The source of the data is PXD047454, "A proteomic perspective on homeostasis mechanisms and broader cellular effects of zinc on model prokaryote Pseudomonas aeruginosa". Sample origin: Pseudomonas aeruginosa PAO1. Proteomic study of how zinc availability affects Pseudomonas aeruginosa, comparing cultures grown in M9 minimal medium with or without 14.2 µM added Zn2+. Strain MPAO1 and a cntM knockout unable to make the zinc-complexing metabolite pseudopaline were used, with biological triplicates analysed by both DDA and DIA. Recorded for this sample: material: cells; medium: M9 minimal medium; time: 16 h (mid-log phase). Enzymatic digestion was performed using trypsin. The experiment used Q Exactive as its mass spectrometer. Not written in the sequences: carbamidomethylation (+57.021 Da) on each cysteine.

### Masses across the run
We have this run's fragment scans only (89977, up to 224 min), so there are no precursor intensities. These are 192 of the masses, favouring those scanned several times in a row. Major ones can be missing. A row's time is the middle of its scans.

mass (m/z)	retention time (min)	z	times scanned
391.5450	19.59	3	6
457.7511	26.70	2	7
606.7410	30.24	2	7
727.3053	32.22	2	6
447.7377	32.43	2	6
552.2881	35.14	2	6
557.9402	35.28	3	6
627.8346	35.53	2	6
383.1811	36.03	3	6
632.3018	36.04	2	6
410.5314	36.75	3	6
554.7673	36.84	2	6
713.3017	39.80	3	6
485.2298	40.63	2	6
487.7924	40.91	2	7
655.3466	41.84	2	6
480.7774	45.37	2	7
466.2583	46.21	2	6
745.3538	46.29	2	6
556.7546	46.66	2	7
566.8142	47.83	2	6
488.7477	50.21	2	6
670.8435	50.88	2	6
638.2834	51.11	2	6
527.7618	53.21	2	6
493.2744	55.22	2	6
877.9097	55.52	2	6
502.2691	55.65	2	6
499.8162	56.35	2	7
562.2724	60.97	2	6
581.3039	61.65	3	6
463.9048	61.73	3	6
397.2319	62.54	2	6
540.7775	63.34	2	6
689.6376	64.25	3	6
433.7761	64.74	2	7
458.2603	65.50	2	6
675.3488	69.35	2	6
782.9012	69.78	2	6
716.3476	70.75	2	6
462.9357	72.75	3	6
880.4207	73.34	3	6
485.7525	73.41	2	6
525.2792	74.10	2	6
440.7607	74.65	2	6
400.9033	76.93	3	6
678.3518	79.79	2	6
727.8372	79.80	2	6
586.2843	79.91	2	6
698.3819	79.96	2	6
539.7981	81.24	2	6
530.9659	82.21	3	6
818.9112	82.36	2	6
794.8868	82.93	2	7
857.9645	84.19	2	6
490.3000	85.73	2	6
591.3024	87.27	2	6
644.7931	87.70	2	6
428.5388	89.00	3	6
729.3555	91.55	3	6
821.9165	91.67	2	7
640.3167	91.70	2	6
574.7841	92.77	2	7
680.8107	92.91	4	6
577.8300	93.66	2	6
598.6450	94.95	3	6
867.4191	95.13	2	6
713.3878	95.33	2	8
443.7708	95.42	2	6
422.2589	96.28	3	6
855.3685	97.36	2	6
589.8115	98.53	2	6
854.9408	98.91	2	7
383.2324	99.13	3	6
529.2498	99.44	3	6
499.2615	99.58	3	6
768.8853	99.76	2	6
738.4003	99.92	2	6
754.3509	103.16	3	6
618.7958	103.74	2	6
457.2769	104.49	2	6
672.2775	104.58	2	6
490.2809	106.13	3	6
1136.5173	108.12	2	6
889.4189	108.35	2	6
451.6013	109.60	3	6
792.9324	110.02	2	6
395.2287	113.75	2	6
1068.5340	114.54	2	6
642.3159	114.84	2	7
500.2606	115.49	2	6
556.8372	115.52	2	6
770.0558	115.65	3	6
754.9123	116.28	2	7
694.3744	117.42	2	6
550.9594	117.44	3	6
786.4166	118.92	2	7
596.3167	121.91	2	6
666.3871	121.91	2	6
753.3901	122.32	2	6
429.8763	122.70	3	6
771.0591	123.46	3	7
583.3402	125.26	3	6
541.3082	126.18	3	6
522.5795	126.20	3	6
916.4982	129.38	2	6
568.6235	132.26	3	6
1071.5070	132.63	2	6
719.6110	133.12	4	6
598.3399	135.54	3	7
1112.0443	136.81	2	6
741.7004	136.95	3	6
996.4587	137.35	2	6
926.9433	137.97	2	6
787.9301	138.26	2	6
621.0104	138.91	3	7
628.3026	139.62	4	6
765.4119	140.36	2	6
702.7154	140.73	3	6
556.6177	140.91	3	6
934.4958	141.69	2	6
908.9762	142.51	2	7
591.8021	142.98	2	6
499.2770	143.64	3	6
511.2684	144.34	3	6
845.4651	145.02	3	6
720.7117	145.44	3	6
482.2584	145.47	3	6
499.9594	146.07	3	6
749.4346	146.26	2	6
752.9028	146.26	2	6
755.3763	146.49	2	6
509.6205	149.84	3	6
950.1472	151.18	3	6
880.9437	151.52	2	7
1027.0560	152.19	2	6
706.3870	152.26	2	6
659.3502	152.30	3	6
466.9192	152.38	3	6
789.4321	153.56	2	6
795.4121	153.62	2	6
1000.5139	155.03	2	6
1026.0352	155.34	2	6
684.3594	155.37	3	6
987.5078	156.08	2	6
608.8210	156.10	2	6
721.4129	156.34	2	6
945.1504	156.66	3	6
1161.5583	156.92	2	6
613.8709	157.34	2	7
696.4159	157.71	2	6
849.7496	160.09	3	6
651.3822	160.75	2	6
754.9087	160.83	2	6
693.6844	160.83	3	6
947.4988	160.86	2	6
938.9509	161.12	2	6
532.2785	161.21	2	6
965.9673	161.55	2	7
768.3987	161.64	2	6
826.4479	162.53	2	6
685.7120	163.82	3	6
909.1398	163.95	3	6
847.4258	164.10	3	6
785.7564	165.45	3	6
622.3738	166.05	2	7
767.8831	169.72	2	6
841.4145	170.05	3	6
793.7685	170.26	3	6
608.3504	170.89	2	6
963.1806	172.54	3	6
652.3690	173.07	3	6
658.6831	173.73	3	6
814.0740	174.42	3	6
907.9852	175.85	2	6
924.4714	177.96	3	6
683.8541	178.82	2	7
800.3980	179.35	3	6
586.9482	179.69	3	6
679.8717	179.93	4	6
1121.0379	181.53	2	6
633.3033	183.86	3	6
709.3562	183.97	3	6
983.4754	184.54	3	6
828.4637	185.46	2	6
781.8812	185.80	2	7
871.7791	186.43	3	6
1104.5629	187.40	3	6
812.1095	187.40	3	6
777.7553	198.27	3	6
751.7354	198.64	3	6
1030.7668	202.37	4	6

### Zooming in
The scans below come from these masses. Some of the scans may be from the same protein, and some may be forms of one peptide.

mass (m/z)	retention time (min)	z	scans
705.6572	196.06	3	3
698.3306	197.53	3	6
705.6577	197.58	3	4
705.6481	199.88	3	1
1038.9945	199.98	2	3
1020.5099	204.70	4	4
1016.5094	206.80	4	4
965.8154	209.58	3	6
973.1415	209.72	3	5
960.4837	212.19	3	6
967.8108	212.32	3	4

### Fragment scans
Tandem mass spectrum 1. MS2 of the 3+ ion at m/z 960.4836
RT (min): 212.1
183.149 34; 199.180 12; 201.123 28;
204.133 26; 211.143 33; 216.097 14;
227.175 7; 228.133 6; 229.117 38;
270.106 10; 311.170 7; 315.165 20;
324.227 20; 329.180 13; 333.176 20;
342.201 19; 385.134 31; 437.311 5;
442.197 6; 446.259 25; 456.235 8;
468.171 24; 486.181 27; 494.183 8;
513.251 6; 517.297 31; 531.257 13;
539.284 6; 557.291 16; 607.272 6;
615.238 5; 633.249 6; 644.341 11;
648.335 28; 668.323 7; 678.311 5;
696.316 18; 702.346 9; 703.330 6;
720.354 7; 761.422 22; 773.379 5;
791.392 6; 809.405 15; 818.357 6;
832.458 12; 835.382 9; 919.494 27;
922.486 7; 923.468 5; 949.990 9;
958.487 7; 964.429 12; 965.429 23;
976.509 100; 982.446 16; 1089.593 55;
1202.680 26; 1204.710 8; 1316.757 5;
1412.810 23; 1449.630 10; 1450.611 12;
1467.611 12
Interpreted peaks:
ion	m/z
y2 +GK	204.133
y3 +E	333.176
y4 +L	446.259
y5 +A	517.297
y6 +M	648.335
y7 +L	761.422
y8 +A	832.458
y9 +S	919.494
y10 +G	976.509
y11 +I	1089.593
y12 +I	1202.680
y14 +PI	1412.810
b2 +DL	229.117
b3 +L	342.201
b5 +NT	557.291
b6 +Y	720.354
b7 +D	835.382
b8 +F	982.446
b13	1467.611
y3-18	315.165
b5-18	539.284
b6-18	702.346
b6-17	703.330
b7-17	818.357
b8-18	964.429
b8-17	965.429
a2	201.123
internal-PI-28	183.149
internal-LL-28	199.180
internal-PI	211.143
internal-NT	216.097
internal-LL	227.175
internal-LN	228.133
internal-PGD	270.106
internal-LNT-18	311.170
internal-PII	324.227
internal-LNT	329.180
internal-PGDD	385.134
internal-PIII	437.311
internal-PGDDT	486.181
internal-NTYD	494.183
Rank 1: DLLNTYDFPGDDTPIIIGSALMALEGK 99%
Source protein: Elongation factor Tu (tufA, P09591)

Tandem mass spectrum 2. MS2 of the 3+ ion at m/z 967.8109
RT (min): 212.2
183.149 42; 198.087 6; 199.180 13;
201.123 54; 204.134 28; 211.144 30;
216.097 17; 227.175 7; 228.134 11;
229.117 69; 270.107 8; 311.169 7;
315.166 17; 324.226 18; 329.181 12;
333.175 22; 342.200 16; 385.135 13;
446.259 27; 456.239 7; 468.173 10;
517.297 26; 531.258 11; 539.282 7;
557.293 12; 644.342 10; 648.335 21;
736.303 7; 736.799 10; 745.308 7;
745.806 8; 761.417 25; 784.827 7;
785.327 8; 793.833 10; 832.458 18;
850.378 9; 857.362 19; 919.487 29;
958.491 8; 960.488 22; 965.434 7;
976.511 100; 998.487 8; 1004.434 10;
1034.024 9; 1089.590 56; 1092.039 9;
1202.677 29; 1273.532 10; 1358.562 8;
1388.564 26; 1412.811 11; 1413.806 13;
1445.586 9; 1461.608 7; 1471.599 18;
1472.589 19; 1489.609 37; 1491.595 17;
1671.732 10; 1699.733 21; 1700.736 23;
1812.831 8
Against scan 1, this peptide measures about 21.98 Da heavier. Shared peaks include scan 1's y6, y7, y8, y9, y10, y11, y12 and y14. Moved by the same mass: that scan's b13 to 1489.609.
Interpreted peaks:
ion	m/z
y2 +GK	204.134
y3 +E	333.175
y4 +L	446.259
y5 +A	517.297
y6 +M	648.335
y7 +L	761.417
y8 +A	832.458
y9 +S	919.487
y10 +G	976.511
y11 +I	1089.590
y12 +I	1202.677
y14 +PI	1412.811
y19^2	960.488
y20^2 +F	1034.024
b2 +DL	229.117
b3 +L	342.200
b4 +N	456.239
b5 +T	557.293
b11	1273.532
b12 +D	1388.564
b13 +T	1489.609
b15 +PI	1699.733
b16 +I	1812.831
y3-18	315.166
y10-18	958.491
b5-18	539.282
b13-18	1471.599
b13-17	1472.589
a2	201.123
a13	1461.608
internal-PI-28	183.149
internal-NT-18	198.087
internal-LL-28	199.180
internal-PI	211.144
internal-NT	216.097
internal-LL	227.175
internal-LN	228.134
internal-LNT-18	311.169
internal-PII	324.226
internal-LNT	329.181
y14 M+1	1413.806
b15 M+1	1700.736
Rank 1: DLLNTYDFPGDDTPIIIGSALMALEGK, carrying a sodium ion in place of a proton (+21.982 Da) at an undetermined site 90%
Source protein: Elongation factor Tu (tufA, P09591)

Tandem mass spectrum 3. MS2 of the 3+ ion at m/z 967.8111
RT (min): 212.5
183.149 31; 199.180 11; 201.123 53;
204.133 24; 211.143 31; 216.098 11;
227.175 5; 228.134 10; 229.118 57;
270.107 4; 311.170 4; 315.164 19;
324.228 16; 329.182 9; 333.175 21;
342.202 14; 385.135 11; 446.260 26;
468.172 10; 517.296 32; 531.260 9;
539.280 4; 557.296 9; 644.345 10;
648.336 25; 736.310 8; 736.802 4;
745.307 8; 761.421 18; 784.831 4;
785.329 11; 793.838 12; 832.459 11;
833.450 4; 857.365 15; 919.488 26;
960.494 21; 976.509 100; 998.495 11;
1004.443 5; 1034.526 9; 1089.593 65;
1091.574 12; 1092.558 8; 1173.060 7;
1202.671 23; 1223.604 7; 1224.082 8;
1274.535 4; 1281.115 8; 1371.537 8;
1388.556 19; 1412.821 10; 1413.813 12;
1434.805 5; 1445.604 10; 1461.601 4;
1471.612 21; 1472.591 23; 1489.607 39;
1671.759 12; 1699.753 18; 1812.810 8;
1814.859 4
Same precursor as scan 2 and at about the same time. A modification may sit on another residue here, which would move the fragments between the two sites. The peaks in common include that scan's y6, y7, y8, y9, y10, y11, y12 and y14.
Interpreted peaks:
ion	m/z
y2 +GK	204.133
y3 +E	333.175
y4 +L	446.260
y5 +A	517.296
y6 +M	648.336
y7 +L	761.421
y8 +A	832.459
y9 +S	919.488
y10 +G	976.509
y11 +I	1089.593
y12 +I	1202.671
y14 +PI	1412.821
y22^2	1173.060
y23^2 +T	1223.604
b2 +DL	229.118
b3 +L	342.202
b5 +NT	557.296
b7 +YD[Cation:Na]	857.365
b8 +F	1004.443
b12	1388.556
b13 +T	1489.607
b15 +PI	1699.753
b16 +I	1812.810
y3-18	315.164
b5-18	539.280
b12-17	1371.537
b13-18	1471.612
b13-17	1472.591
a2	201.123
a13	1461.601
internal-PI-28	183.149
internal-LL-28	199.180
internal-PI	211.143
internal-NT	216.098
internal-LL	227.175
internal-LN	228.134
internal-PGD	270.107
internal-LNT-18	311.170
internal-PII	324.228
internal-LNT	329.182
internal-PGDD	385.135
y14 M+1	1413.813
Rank 1: DLLNTYDFPGDDTPIIIGSALMALEGK with a sodium ion in place of a proton (+21.982 Da) (unlocalised) 90%
Source protein: Elongation factor Tu (tufA, P09591)

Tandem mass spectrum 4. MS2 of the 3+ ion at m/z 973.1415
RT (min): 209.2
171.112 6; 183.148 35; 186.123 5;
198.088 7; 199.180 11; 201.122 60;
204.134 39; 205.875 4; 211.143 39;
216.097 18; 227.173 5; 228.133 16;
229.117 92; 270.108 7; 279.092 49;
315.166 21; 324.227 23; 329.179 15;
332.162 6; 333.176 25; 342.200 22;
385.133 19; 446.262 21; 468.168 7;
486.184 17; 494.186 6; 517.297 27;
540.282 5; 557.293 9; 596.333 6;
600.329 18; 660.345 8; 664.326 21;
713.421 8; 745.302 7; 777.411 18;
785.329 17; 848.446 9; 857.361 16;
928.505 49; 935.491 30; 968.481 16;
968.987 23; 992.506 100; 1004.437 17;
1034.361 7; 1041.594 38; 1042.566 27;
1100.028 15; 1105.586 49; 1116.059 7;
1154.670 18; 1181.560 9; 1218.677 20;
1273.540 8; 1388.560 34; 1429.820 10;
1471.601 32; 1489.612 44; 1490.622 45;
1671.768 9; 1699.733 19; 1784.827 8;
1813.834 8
Relative to scan 3, this peptide measures about 15.99 Da heavier. The peaks in common include scan 3's b8, b12, b13, b15, y2, y3, y4 and y5. Shifted by that mass: scan 3's y6 to 664.326, y7 to 777.411, y8 to 848.446, y9 to 935.491, y10 to 992.506.
Interpreted peaks:
ion	m/z
y2 +GK	204.134
y3 +E	333.176
y4 +L	446.262
y5 +A	517.297
y6 +M[Oxidation]	664.326
y7 +L	777.411
y8 +A	848.446
y9 +S	935.491
y10 +G	992.506
y11 +I	1105.586
y12 +I	1218.677
b2 +DL	229.117
b3 +L	342.200
b5 +NT	557.293
b7 +YD[Cation:Na]	857.361
b8 +F	1004.437
b11 +PGD	1273.540
b12 +D	1388.560
b13 +T	1489.612
b15 +PI	1699.733
y2-18	186.123
y3-18	315.166
y6-64	600.329
y7-64	713.421
y10-64	928.505
y11-64	1041.594
y12-64	1154.670
b13-18	1471.601
a2	201.122
internal-IG	171.112
internal-PI-28	183.148
internal-NT-18	198.088
internal-LL-28	199.180
internal-PI	211.143
internal-NT	216.097
internal-LL	227.173
internal-LN	228.133
internal-PGD	270.108
internal-PII	324.227
internal-LNT	329.179
internal-ALM[Oxidation]	332.162
internal-PGDD	385.133
internal-PGDDT	486.184
b13 M+1	1490.622
Rank 1: DLLNTYDFPGDDTPIIIGSALM[Oxidation]ALEGK plus a sodium ion in place of a proton (+21.982 Da), site not determined 90%
Source protein: Elongation factor Tu (tufA, P09591)

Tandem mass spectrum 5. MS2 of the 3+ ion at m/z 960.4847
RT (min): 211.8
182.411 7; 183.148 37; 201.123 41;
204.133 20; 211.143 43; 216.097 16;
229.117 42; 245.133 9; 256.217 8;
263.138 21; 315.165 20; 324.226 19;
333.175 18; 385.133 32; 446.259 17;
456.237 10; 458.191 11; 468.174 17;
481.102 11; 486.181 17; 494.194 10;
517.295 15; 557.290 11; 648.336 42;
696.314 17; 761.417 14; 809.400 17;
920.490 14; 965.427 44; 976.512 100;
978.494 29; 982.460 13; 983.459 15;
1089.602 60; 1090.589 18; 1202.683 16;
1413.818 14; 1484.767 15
Same precursor as scan 1 and at about the same time. Recurring here: scan 1's y3, y4, y5, y6, y7, y10, y11 and y12.
Interpreted peaks:
ion	m/z
y2 +GK	204.133
y3 +E	333.175
y4 +L	446.259
y5 +A	517.295
y6 +M	648.336
y7 +L	761.417
y10 +GSA	976.512
y11 +I	1089.602
y12 +I	1202.683
b2 +DL	229.117
b4 +LN	456.237
b5 +T	557.290
y3-18	315.165
b8-17	965.427
a2	201.123
internal-PI-28	183.148
internal-PI	211.143
internal-NT	216.097
internal-LM	245.133
internal-PII	324.226
internal-PGDD	385.133
internal-PGDDT	486.181
Rank 1: DLLNTYDFPGDDTPIIIGSALMALEGK 99%
Source protein: Elongation factor Tu (tufA, P09591)

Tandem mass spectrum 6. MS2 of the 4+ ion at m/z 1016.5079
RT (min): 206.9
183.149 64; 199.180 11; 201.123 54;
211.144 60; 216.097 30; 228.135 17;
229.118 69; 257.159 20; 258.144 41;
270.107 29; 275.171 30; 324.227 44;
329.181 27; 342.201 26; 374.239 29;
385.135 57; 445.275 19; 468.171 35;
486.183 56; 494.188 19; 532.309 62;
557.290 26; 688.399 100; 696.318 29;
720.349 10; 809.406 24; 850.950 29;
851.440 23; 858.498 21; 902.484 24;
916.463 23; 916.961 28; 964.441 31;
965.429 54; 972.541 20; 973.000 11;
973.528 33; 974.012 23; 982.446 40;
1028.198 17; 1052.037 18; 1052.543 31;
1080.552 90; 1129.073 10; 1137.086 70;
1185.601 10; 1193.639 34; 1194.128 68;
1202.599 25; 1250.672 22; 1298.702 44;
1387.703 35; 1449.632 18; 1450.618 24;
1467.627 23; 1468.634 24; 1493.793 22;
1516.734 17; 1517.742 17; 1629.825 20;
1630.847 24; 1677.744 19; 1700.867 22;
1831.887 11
Against scan 5, this peptide measures about 1183.57 Da heavier. Shared peaks include scan 5's b2 and b5. Moved by the same mass: scan 5's y2 to 1387.703 (y14 here), y3 to 1516.734 (y15 here), y4 to 1629.825 (y16 here), y5 to 1700.867 (y17 here), y6 to 1831.887 (y18 here).
Interpreted peaks:
ion	m/z
y2 +QK	275.171
y3 +V	374.239
y4 +A	445.275
y5 +S	532.309
y7 +GV	688.399
y9 +GI	858.498
y10 +N	972.541
y12 +DD	1202.599
y14 +GK	1387.703
y15 +E	1516.734
y16 +L	1629.825
y17 +A	1700.867
y17^2	850.950
y18 +M	1831.887
y18^2	916.463
y19^2 +L	973.000
y21^2 +SA	1052.037
y22^2 +G	1080.552
y23^2 +I	1137.086
y24^2 +I	1193.639
y26^2 +PI	1298.702
b2 +DL	229.118
b3 +L	342.201
b5 +NT	557.290
b6 +Y	720.349
b8 +DF	982.446
b13	1467.627
b15 +PI	1677.744
y2-18	257.159
y2-17	258.144
b8-18	964.441
b8-17	965.429
b13-18	1449.632
b13-17	1450.618
a2	201.123
internal-PI-28	183.149
internal-PI	211.144
internal-NT	216.097
internal-LN	228.135
internal-PGD	270.107
internal-PII	324.227
internal-LNT	329.181
internal-PGDD	385.135
internal-PGDDT	486.183
internal-NTYD	494.188
y18^2 M+1	916.961
y21^2 M+1	1052.543
b13 M+1	1468.634
y15 M+1	1517.742
Rank 1: DLLNTYDFPGDDTPIIIGSALMALEGKDDNGIGVSAVQK 99%
Source protein: Elongation factor Tu (tufA, P09591)

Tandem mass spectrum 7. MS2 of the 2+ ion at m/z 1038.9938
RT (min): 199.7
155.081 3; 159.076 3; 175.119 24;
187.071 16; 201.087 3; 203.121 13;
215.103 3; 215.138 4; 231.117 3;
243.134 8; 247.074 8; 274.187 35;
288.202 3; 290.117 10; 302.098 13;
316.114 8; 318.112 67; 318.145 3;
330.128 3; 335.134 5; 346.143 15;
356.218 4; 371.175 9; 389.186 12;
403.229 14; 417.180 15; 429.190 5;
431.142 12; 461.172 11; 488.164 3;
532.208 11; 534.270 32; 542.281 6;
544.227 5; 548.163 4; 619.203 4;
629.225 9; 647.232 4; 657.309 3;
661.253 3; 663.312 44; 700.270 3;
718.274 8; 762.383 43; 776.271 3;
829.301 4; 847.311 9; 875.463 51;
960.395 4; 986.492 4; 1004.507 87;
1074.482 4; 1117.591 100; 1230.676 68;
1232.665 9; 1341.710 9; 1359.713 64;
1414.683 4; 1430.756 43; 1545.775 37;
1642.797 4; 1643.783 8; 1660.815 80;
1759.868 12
Interpreted peaks:
ion	m/z
y1 +R	175.119
y2 +V	274.187
y3 +E	403.229
y4 +M	534.270
y5 +E	663.312
y6 +V	762.383
y7 +L	875.463
y8 +E	1004.507
y9 +L	1117.591
y10 +L	1230.676
y11 +E	1359.713
y12 +A	1430.756
y13 +D	1545.775
y14 +D	1660.815
y15 +V	1759.868
b2 +AD	187.071
b3 +M	318.112
b4 +V	417.180
b5 +D	532.208
b6 +D	647.232
b7 +A	718.274
b8 +E	847.311
b9 +L	960.395
b13	1414.683
y8-18	986.492
y11-18	1341.710
y14-18	1642.797
y14-17	1643.783
b6-18	629.225
b8-18	829.301
a2	159.076
a3	290.117
a4	389.186
internal-AE	201.087
internal-MV-28	203.121
internal-VD	215.103
internal-EL-28	215.138
internal-MV	231.117
internal-EL	243.134
internal-DM	247.074
internal-DDA	302.098
internal-DAE	316.114
internal-VDD	330.128
internal-DMV	346.143
internal-ELL	356.218
internal-DDAE	431.142
internal-DMVD	461.172
Rank 1: ADMVDDAELLELVEMEVR 99%
Source protein: Elongation factor Tu (tufA, P09591)

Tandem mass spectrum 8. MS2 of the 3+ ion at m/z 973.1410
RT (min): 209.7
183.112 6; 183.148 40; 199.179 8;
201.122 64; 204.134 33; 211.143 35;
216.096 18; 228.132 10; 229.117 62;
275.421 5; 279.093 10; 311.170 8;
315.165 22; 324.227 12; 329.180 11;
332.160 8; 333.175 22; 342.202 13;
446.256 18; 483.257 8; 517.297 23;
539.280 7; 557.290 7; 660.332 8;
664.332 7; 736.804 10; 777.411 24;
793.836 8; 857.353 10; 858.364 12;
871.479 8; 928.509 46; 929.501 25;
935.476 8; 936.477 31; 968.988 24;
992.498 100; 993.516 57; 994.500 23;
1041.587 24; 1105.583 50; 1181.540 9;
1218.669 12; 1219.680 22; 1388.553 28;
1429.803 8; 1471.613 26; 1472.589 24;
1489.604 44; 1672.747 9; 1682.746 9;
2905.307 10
Same precursor as scan 4. The peaks in common include scan 4's y4, y5, y6, y7, y9, y10, y11 and y12.
Interpreted peaks:
ion	m/z
y2 +GK	204.134
y3 +E	333.175
y4 +L	446.256
y5 +A	517.297
y6 +M[Oxidation]	664.332
y7 +L	777.411
y9 +SA	935.476
y10 +G	992.498
y11 +I	1105.583
y12 +I	1218.669
b2 +DL	229.117
b3 +L	342.202
b5 +NT	557.290
b7 +YD[Cation:Na]	857.353
b12	1388.553
b13 +T	1489.604
y3-18	315.165
y9-64	871.479
y10-64	928.509
y11-64	1041.587
b5-18	539.280
b13-18	1471.613
b13-17	1472.589
a2	201.122
internal-PI-28	183.148
internal-PI	211.143
internal-NT	216.096
internal-LN	228.132
internal-LNT-18	311.170
internal-PII	324.227
internal-LNT	329.180
internal-ALM[Oxidation]	332.160
Rank 1: DLLNTYDFPGDDTPIIIGSALM[Oxidation]ALEGK, carrying a sodium ion in place of a proton (+21.982 Da) at an undetermined site 90%
Source protein: Elongation factor Tu (tufA, P09591)

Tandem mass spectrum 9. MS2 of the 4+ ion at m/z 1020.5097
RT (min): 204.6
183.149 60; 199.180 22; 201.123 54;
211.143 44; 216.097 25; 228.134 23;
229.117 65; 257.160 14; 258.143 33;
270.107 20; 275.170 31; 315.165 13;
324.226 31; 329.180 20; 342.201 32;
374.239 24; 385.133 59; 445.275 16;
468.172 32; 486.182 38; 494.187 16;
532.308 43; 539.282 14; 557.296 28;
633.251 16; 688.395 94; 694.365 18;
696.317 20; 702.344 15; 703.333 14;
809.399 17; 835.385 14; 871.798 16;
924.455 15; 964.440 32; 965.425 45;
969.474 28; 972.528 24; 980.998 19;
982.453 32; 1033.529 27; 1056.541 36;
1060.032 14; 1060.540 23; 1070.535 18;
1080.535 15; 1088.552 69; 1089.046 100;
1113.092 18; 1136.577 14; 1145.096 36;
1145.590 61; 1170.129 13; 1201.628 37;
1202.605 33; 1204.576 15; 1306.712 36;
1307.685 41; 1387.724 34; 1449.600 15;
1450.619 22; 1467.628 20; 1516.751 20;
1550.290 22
Compared with scan 6, this peptide measures about 16.01 Da heavier. Recurring here: scan 6's y3, y4, y5, y7, y10, y12, y14 and y15. Shifted by that mass, divided by the ion's charge: that scan's y18^2 to 924.455, y19^2 to 980.998, y21^2 to 1060.032, y22^2 to 1088.552, y23^2 to 1145.096.
Interpreted peaks:
ion	m/z
y2 +QK	275.170
y3 +V	374.239
y4 +A	445.275
y5 +S	532.308
y7 +GV	688.395
y10 +NGI	972.528
y12 +DD	1202.605
y14 +GK	1387.724
y14^2	694.365
y15 +E	1516.751
y18^2 +M[Oxidation]AL	924.455
y19^2 +L	980.998
y21^2 +SA	1060.032
y22^2 +G	1088.552
y23^2 +I	1145.096
y24^2 +I	1201.628
y26^2 +PI	1306.712
b2 +DL	229.117
b3 +L	342.201
b5 +NT	557.296
b7 +YD	835.385
b8 +F	982.453
b13	1467.628
y2-18	257.160
y2-17	258.143
y11-17	1070.535
y22-64^2	1056.541
y23-64^2	1113.092
y23-17^2	1136.577
b5-18	539.282
b6-18	702.344
b6-17	703.333
b8-18	964.440
b8-17	965.425
b13-18	1449.600
b13-17	1450.619
a2	201.123
internal-PI-28	183.149
internal-PI	211.143
internal-NT	216.097
internal-LN	228.134
internal-PGD	270.107
internal-EGK	315.165
internal-PII	324.226
internal-LNT	329.180
internal-PGDD	385.133
internal-PGDDT	486.182
internal-NTYD	494.187
y21^2 M+1	1060.540
y22^2 M+1	1089.046
y23^2 M+1	1145.590
Rank 1: DLLNTYDFPGDDTPIIIGSALM[Oxidation]ALEGKDDNGIGVSAVQK 99%
Source protein: Elongation factor Tu (tufA, P09591)

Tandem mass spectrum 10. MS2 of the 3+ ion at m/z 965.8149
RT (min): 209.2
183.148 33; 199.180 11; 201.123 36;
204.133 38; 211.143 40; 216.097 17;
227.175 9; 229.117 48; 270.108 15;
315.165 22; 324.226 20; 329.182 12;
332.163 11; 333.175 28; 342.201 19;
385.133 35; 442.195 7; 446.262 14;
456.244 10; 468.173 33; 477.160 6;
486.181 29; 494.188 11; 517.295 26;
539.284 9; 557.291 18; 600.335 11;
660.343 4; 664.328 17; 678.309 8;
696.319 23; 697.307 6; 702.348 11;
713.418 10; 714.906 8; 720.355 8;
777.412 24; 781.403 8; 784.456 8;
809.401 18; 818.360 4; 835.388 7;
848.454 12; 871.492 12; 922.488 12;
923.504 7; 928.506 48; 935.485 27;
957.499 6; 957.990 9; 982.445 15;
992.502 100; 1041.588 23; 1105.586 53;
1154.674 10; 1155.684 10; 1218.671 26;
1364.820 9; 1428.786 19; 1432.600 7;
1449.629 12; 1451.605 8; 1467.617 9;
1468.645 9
Compared with scan 5, this peptide measures about 15.99 Da heavier. Recurring here: that scan's b2, b4, b5, y2, y3, y4 and y5. Shifted by that mass: that scan's y6 to 664.328, y7 to 777.412, y10 to 992.502, y11 to 1105.586, y12 to 1218.671.
Interpreted peaks:
ion	m/z
y2 +GK	204.133
y3 +E	333.175
y4 +L	446.262
y5 +A	517.295
y6 +M[Oxidation]	664.328
y7 +L	777.412
y8 +A	848.454
y9 +S	935.485
y10 +G	992.502
y11 +I	1105.586
y12 +I	1218.671
y14^2 +PI	714.906
y19^2	957.499
b2 +DL	229.117
b3 +L	342.201
b4 +N	456.244
b5 +T	557.291
b6 +Y	720.355
b7 +D	835.388
b8 +F	982.445
b13	1467.617
y3-18	315.165
y6-64	600.335
y7-64	713.418
y8-64	784.456
y10-64	928.506
y11-64	1041.588
y12-64	1154.674
b5-18	539.284
b6-18	702.348
b7-17	818.360
b13-18	1449.629
a2	201.123
internal-PI-28	183.148
internal-LL-28	199.180
internal-PI	211.143
internal-NT	216.097
internal-LL	227.175
internal-PGD	270.108
internal-PII	324.226
internal-LNT	329.182
internal-ALM[Oxidation]	332.163
internal-PGDD	385.133
internal-PGDDT	486.181
internal-NTYD	494.188
y12-64 M+1	1155.684
Rank 1: DLLNTYDFPGDDTPIIIGSALM[Oxidation]ALEGK 99%
Source protein: Elongation factor Tu (tufA, P09591)

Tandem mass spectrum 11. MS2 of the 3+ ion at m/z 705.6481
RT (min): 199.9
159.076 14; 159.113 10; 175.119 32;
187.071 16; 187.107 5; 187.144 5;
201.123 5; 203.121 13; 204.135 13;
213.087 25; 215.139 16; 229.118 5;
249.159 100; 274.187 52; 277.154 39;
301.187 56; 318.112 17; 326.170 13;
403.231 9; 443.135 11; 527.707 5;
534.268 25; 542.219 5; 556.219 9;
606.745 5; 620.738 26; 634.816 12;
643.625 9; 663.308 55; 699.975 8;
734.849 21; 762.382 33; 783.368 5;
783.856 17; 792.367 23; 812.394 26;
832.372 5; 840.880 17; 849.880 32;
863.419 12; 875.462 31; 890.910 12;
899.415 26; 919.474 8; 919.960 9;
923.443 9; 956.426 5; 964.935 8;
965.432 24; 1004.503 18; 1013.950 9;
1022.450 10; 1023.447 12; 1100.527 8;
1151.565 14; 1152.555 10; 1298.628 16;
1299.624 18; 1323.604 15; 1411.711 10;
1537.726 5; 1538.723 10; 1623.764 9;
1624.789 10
Against scan 7, this peptide measures about 37.95 Da heavier. Recurring here: scan 7's y1, y2, y3, y4, y5, y6, y7 and y8.
Interpreted peaks:
ion	m/z
y1 +R	175.119
y2 +V	274.187
y3 +E	403.231
y4 +M	534.268
y5 +E	663.308
y6 +V	762.382
y7 +L	875.462
y8 +E	1004.503
y12^2	734.849
y13^2 +D	792.367
y14^2 +D	849.880
y15^2 +V	899.415
y16^2 +M	964.935
y16^3	643.625
y17^2 +D	1022.450
b2 +AD	187.071
b3 +M	318.112
y13-18^2	783.368
y13-17^2	783.856
y14-18^2	840.880
y15-17^2	890.910
y16-17^2	956.426
a2	159.076
prec-17^3	699.975
internal-VE-28	201.123
internal-VE	229.118
Rank 1: ADMVDDAELLELVEMEVR plus a calcium ion in place of two protons (+37.947 Da), site not determined 90%
Source protein: Elongation factor Tu (tufA, P09591)

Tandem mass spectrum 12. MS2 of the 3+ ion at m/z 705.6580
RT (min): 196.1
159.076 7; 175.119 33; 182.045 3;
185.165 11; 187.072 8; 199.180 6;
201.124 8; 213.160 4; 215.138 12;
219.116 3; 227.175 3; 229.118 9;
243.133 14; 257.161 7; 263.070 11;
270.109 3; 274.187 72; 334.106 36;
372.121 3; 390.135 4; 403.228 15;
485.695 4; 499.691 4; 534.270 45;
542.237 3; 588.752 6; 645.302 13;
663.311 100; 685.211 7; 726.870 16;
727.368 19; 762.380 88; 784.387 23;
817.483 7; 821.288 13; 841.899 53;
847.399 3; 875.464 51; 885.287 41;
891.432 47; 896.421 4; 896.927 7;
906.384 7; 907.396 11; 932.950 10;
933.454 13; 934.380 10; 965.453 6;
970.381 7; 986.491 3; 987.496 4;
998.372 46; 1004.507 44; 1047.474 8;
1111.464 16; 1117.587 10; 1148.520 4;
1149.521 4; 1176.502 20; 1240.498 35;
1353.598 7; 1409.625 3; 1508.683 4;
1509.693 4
Against scan 7, this peptide measures about 37.98 Da heavier. The peaks in common include that scan's y2, y3, y4, y5, y6, y7, y8 and y9. Moved by the same mass: scan 7's b6 to 685.211, b8 to 885.287, b9 to 998.372.
Interpreted peaks:
ion	m/z
y1 +R	175.119
y2 +V	274.187
y3 +E	403.228
y4 +M	534.270
y5 +E	663.311
y6 +V	762.380
y7 +L	875.464
y8 +E	1004.507
y9 +L	1117.587
y13^2	784.387
y14^2 +D	841.899
y15^2 +V	891.432
b2 +AD	187.072
b3 +M[Oxidation]	334.106
b6 +VDD[Cation:Na]	685.211
b8 +AE	885.287
b9 +L	998.372
b10 +L	1111.464
b11 +E	1240.498
y2-17	257.161
y5-18	645.302
y8-18	986.491
b3-64	270.109
b8-64	821.288
b9-64	934.380
b11-64	1176.502
a2	159.076
a9	970.381
internal-LV-28	185.165
internal-LL-28	199.180
internal-VE-28	201.124
internal-LV	213.160
internal-EL-28	215.138
internal-LL	227.175
internal-VE	229.118
internal-EL	243.133
internal-DM[Oxidation]	263.070
internal-EME-18	372.121
internal-EME	390.135
y8-18 M+1	987.496
Rank 1: ADM[Oxidation]VDDAELLELVEMEVR and a sodium ion in place of a proton (+21.982 Da), position not fixed by the fragments 90%
Source protein: Elongation factor Tu (tufA, P09591)

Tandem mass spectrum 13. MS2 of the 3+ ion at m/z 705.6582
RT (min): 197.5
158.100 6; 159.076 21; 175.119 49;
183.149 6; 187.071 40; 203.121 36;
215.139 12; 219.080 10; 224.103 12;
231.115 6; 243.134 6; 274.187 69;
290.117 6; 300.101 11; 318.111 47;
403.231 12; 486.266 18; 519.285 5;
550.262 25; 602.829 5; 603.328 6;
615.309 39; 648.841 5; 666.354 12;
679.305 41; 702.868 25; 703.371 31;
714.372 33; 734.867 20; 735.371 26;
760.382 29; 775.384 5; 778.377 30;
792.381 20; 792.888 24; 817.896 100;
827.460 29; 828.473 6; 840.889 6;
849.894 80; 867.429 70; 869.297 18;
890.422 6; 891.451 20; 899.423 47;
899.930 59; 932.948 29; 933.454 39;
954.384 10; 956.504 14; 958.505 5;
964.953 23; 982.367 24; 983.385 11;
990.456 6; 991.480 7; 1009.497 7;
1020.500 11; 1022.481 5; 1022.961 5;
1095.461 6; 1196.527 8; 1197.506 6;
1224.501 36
Same precursor as scan 12. A modification may sit on another residue here, which would move the fragments between the two sites. Shared peaks include scan 12's b2, y1, y2 and y3.
Interpreted peaks:
ion	m/z
y1 +R	175.119
y2 +V	274.187
y3 +E	403.231
y4 +M[Oxidation]	550.262
y5 +E	679.305
y6 +V	778.377
y7 +L	891.451
y8 +E	1020.500
y12^2	734.867
y13^2 +D	792.381
y14^2 +D	849.894
y15^2 +V	899.423
y16^2 +M	964.953
b2 +AD	187.071
b3 +M	318.111
b8	869.297
b9 +L	982.367
b10 +L	1095.461
b11 +E	1224.501
y4-64	486.266
y5-64	615.309
y6-64	714.372
y7-64	827.460
y8-64	956.504
y12-64^2	702.868
y13-64^2	760.382
y14-64^2	817.896
y14-18^2	840.889
y15-64^2	867.429
y15-18^2	890.422
y16-64^2	932.948
b3-18	300.101
a2	159.076
a3	290.117
a9	954.384
internal-MV-28	203.121
internal-LE-28	215.139
internal-MV	231.115
internal-LE	243.134
y12-64^2 M+1	703.371
y12^2 M+1	735.371
y13^2 M+1	792.888
y15^2 M+1	899.930
y16-64^2 M+1	933.454
Rank 1: ADMVDDAELLELVEM[Oxidation]EVR and a sodium ion in place of a proton (+21.982 Da), position not fixed by the fragments 90%
Source protein: Elongation factor Tu (tufA, P09591)

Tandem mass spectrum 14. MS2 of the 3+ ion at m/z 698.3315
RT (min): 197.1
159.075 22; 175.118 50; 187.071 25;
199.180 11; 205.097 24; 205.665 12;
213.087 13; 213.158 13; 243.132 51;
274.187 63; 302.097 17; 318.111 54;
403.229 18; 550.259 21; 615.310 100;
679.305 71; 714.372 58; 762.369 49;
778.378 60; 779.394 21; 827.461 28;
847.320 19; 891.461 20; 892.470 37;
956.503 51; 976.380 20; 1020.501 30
Compared with scan 7, the neutral mass is about 16.00 Da heavier. Shared peaks include that scan's b2, b3, b8, y1, y2 and y3. Shifted by that mass: scan 7's y4 to 550.259, y5 to 679.305, y6 to 778.378, y7 to 891.461, y8 to 1020.501.
Interpreted peaks:
ion	m/z
y1 +R	175.118
y2 +V	274.187
y3 +E	403.229
y4 +M[Oxidation]	550.259
y5 +E	679.305
y6 +V	778.378
y7 +L	891.461
y8 +E	1020.501
b2 +AD	187.071
b3 +M	318.111
b8	847.320
y5-64	615.310
y6-64	714.372
y7-64	827.461
y8-64	956.503
a2	159.075
internal-LV	213.158
internal-EL	243.132
internal-DDA	302.097
Rank 1: ADMVDDAELLELVEM[Oxidation]EVR 99%
Source protein: Elongation factor Tu (tufA, P09591)

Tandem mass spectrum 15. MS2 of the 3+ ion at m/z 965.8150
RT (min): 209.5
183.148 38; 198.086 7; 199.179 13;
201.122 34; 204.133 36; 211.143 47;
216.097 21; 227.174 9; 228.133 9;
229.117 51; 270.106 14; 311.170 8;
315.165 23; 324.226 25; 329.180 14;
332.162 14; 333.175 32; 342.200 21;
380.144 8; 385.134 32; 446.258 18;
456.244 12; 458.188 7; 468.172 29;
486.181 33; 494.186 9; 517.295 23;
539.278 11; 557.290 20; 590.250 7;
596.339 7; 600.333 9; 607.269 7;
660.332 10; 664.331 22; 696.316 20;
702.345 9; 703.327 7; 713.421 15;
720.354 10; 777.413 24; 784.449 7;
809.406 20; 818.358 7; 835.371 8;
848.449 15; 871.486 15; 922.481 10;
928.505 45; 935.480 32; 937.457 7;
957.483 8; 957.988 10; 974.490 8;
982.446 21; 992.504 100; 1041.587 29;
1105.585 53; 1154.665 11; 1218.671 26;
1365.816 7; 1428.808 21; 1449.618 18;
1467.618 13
Same precursor as scan 10 and at about the same time. Recurring here: that scan's y5, y6, y7, y8, y9, y10, y11 and y12.
Interpreted peaks:
ion	m/z
y2 +GK	204.133
y3 +E	333.175
y4 +L	446.258
y5 +A	517.295
y6 +M[Oxidation]	664.331
y7 +L	777.413
y8 +A	848.449
y9 +S	935.480
y10 +G	992.504
y11 +I	1105.585
y12 +I	1218.671
y14 +PI	1428.808
b2 +DL	229.117
b3 +L	342.200
b4 +N	456.244
b5 +T	557.290
b6 +Y	720.354
b7 +D	835.371
b8 +F	982.446
b13	1467.618
y3-18	315.165
y6-64	600.333
y8-64	784.449
y9-64	871.486
y10-64	928.505
y10-18	974.490
y11-64	1041.587
y12-64	1154.665
b5-18	539.278
b6-18	702.345
b6-17	703.327
b7-17	818.358
b13-18	1449.618
a2	201.122
internal-PI-28	183.148
internal-NT-18	198.086
internal-LL-28	199.179
internal-PI	211.143
internal-NT	216.097
internal-LL	227.174
internal-LN	228.133
internal-PGD	270.106
internal-LNT-18	311.170
internal-PII	324.226
internal-LNT	329.180
internal-ALM[Oxidation]	332.162
internal-TYD	380.144
internal-PGDD	385.134
internal-PGDDT	486.181
internal-NTYD	494.186
Rank 1: DLLNTYDFPGDDTPIIIGSALM[Oxidation]ALEGK 99%
Source protein: Elongation factor Tu (tufA, P09591)

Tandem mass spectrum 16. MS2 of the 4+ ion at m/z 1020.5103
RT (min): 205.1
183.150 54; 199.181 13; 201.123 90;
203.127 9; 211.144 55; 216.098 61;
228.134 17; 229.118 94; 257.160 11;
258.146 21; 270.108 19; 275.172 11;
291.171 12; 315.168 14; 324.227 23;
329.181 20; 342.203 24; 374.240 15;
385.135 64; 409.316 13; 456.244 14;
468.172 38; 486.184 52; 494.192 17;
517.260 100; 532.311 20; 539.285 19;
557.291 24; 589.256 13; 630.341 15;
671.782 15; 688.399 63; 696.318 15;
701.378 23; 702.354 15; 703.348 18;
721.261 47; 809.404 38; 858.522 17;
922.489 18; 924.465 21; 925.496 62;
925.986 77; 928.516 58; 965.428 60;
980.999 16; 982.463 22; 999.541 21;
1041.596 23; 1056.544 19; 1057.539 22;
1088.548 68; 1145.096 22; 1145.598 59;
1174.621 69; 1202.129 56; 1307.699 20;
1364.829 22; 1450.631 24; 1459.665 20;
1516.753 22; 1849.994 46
Same precursor as scan 9. Recurring here: that scan's y3, y5, y7, y15, y18^2, y19^2, y22^2 and y23^2.
Interpreted peaks:
ion	m/z
y2 +QK	275.172
y3 +V	374.240
y5 +SA	532.311
y7 +GV	688.399
y15	1516.753
y18^2 +M[Oxidation]AL	924.465
y19^2 +L	980.999
y22^2 +GSA	1088.548
y23^2 +I	1145.096
b2 +DL	229.118
b3 +L	342.203
b4 +N	456.244
b5 +T	557.291
b8 +YDF	982.463
y2-18	257.160
y2-17	258.146
y22-64^2	1056.544
b5-18	539.285
b6-18	702.354
b8-17	965.428
a2	201.123
internal-GSA	216.098
internal-GIG	228.134
internal-PGD	270.108
internal-EGK	315.168
internal-PII	324.227
internal-LNT	329.181
internal-PGDD	385.135
internal-PGDDT	486.184
internal-NTYD	494.192
Rank 1: DLLNTYDFPGDDTPIIIGSALM[Oxidation]ALEGKDDNGIGVSAVQK 90%
Source protein: Elongation factor Tu (tufA, P09591)

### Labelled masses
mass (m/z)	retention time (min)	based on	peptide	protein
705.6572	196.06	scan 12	ADM[Oxidation]VDDAELLELVEMEVR with a sodium ion in place of a proton (+21.982 Da) (unlocalised)	tufA
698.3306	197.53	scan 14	ADMVDDAELLELVEM[Oxidation]EVR	tufA
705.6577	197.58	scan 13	ADMVDDAELLELVEM[Oxidation]EVR with a sodium ion in place of a proton (+21.982 Da); the site is not settled	tufA
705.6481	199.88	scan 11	ADMVDDAELLELVEMEVR with a calcium ion in place of two protons (+37.947 Da) (unlocalised)	tufA
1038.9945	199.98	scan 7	ADMVDDAELLELVEMEVR	tufA
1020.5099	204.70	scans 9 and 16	DLLNTYDFPGDDTPIIIGSALM[Oxidation]ALEGKDDNGIGVSAVQK	tufA
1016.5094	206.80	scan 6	DLLNTYDFPGDDTPIIIGSALMALEGKDDNGIGVSAVQK	tufA
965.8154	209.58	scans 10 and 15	DLLNTYDFPGDDTPIIIGSALM[Oxidation]ALEGK	tufA
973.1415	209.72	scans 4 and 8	DLLNTYDFPGDDTPIIIGSALM[Oxidation]ALEGK and a sodium ion in place of a proton (+21.982 Da), position not fixed by the fragments	tufA
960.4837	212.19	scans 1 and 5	DLLNTYDFPGDDTPIIIGSALMALEGK	tufA
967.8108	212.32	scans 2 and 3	DLLNTYDFPGDDTPIIIGSALMALEGK and a sodium ion in place of a proton (+21.982 Da), position not fixed by the fragments	tufA

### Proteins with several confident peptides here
- Scans 1, 2, 3, 4, 5, 6, 7, 8, 9, 10, 11, 12, 13, 14, 15 and 16: 3 peptides of Elongation factor Tu (tufA, P09591). These scans cover residues 138-194 of its 397 residues.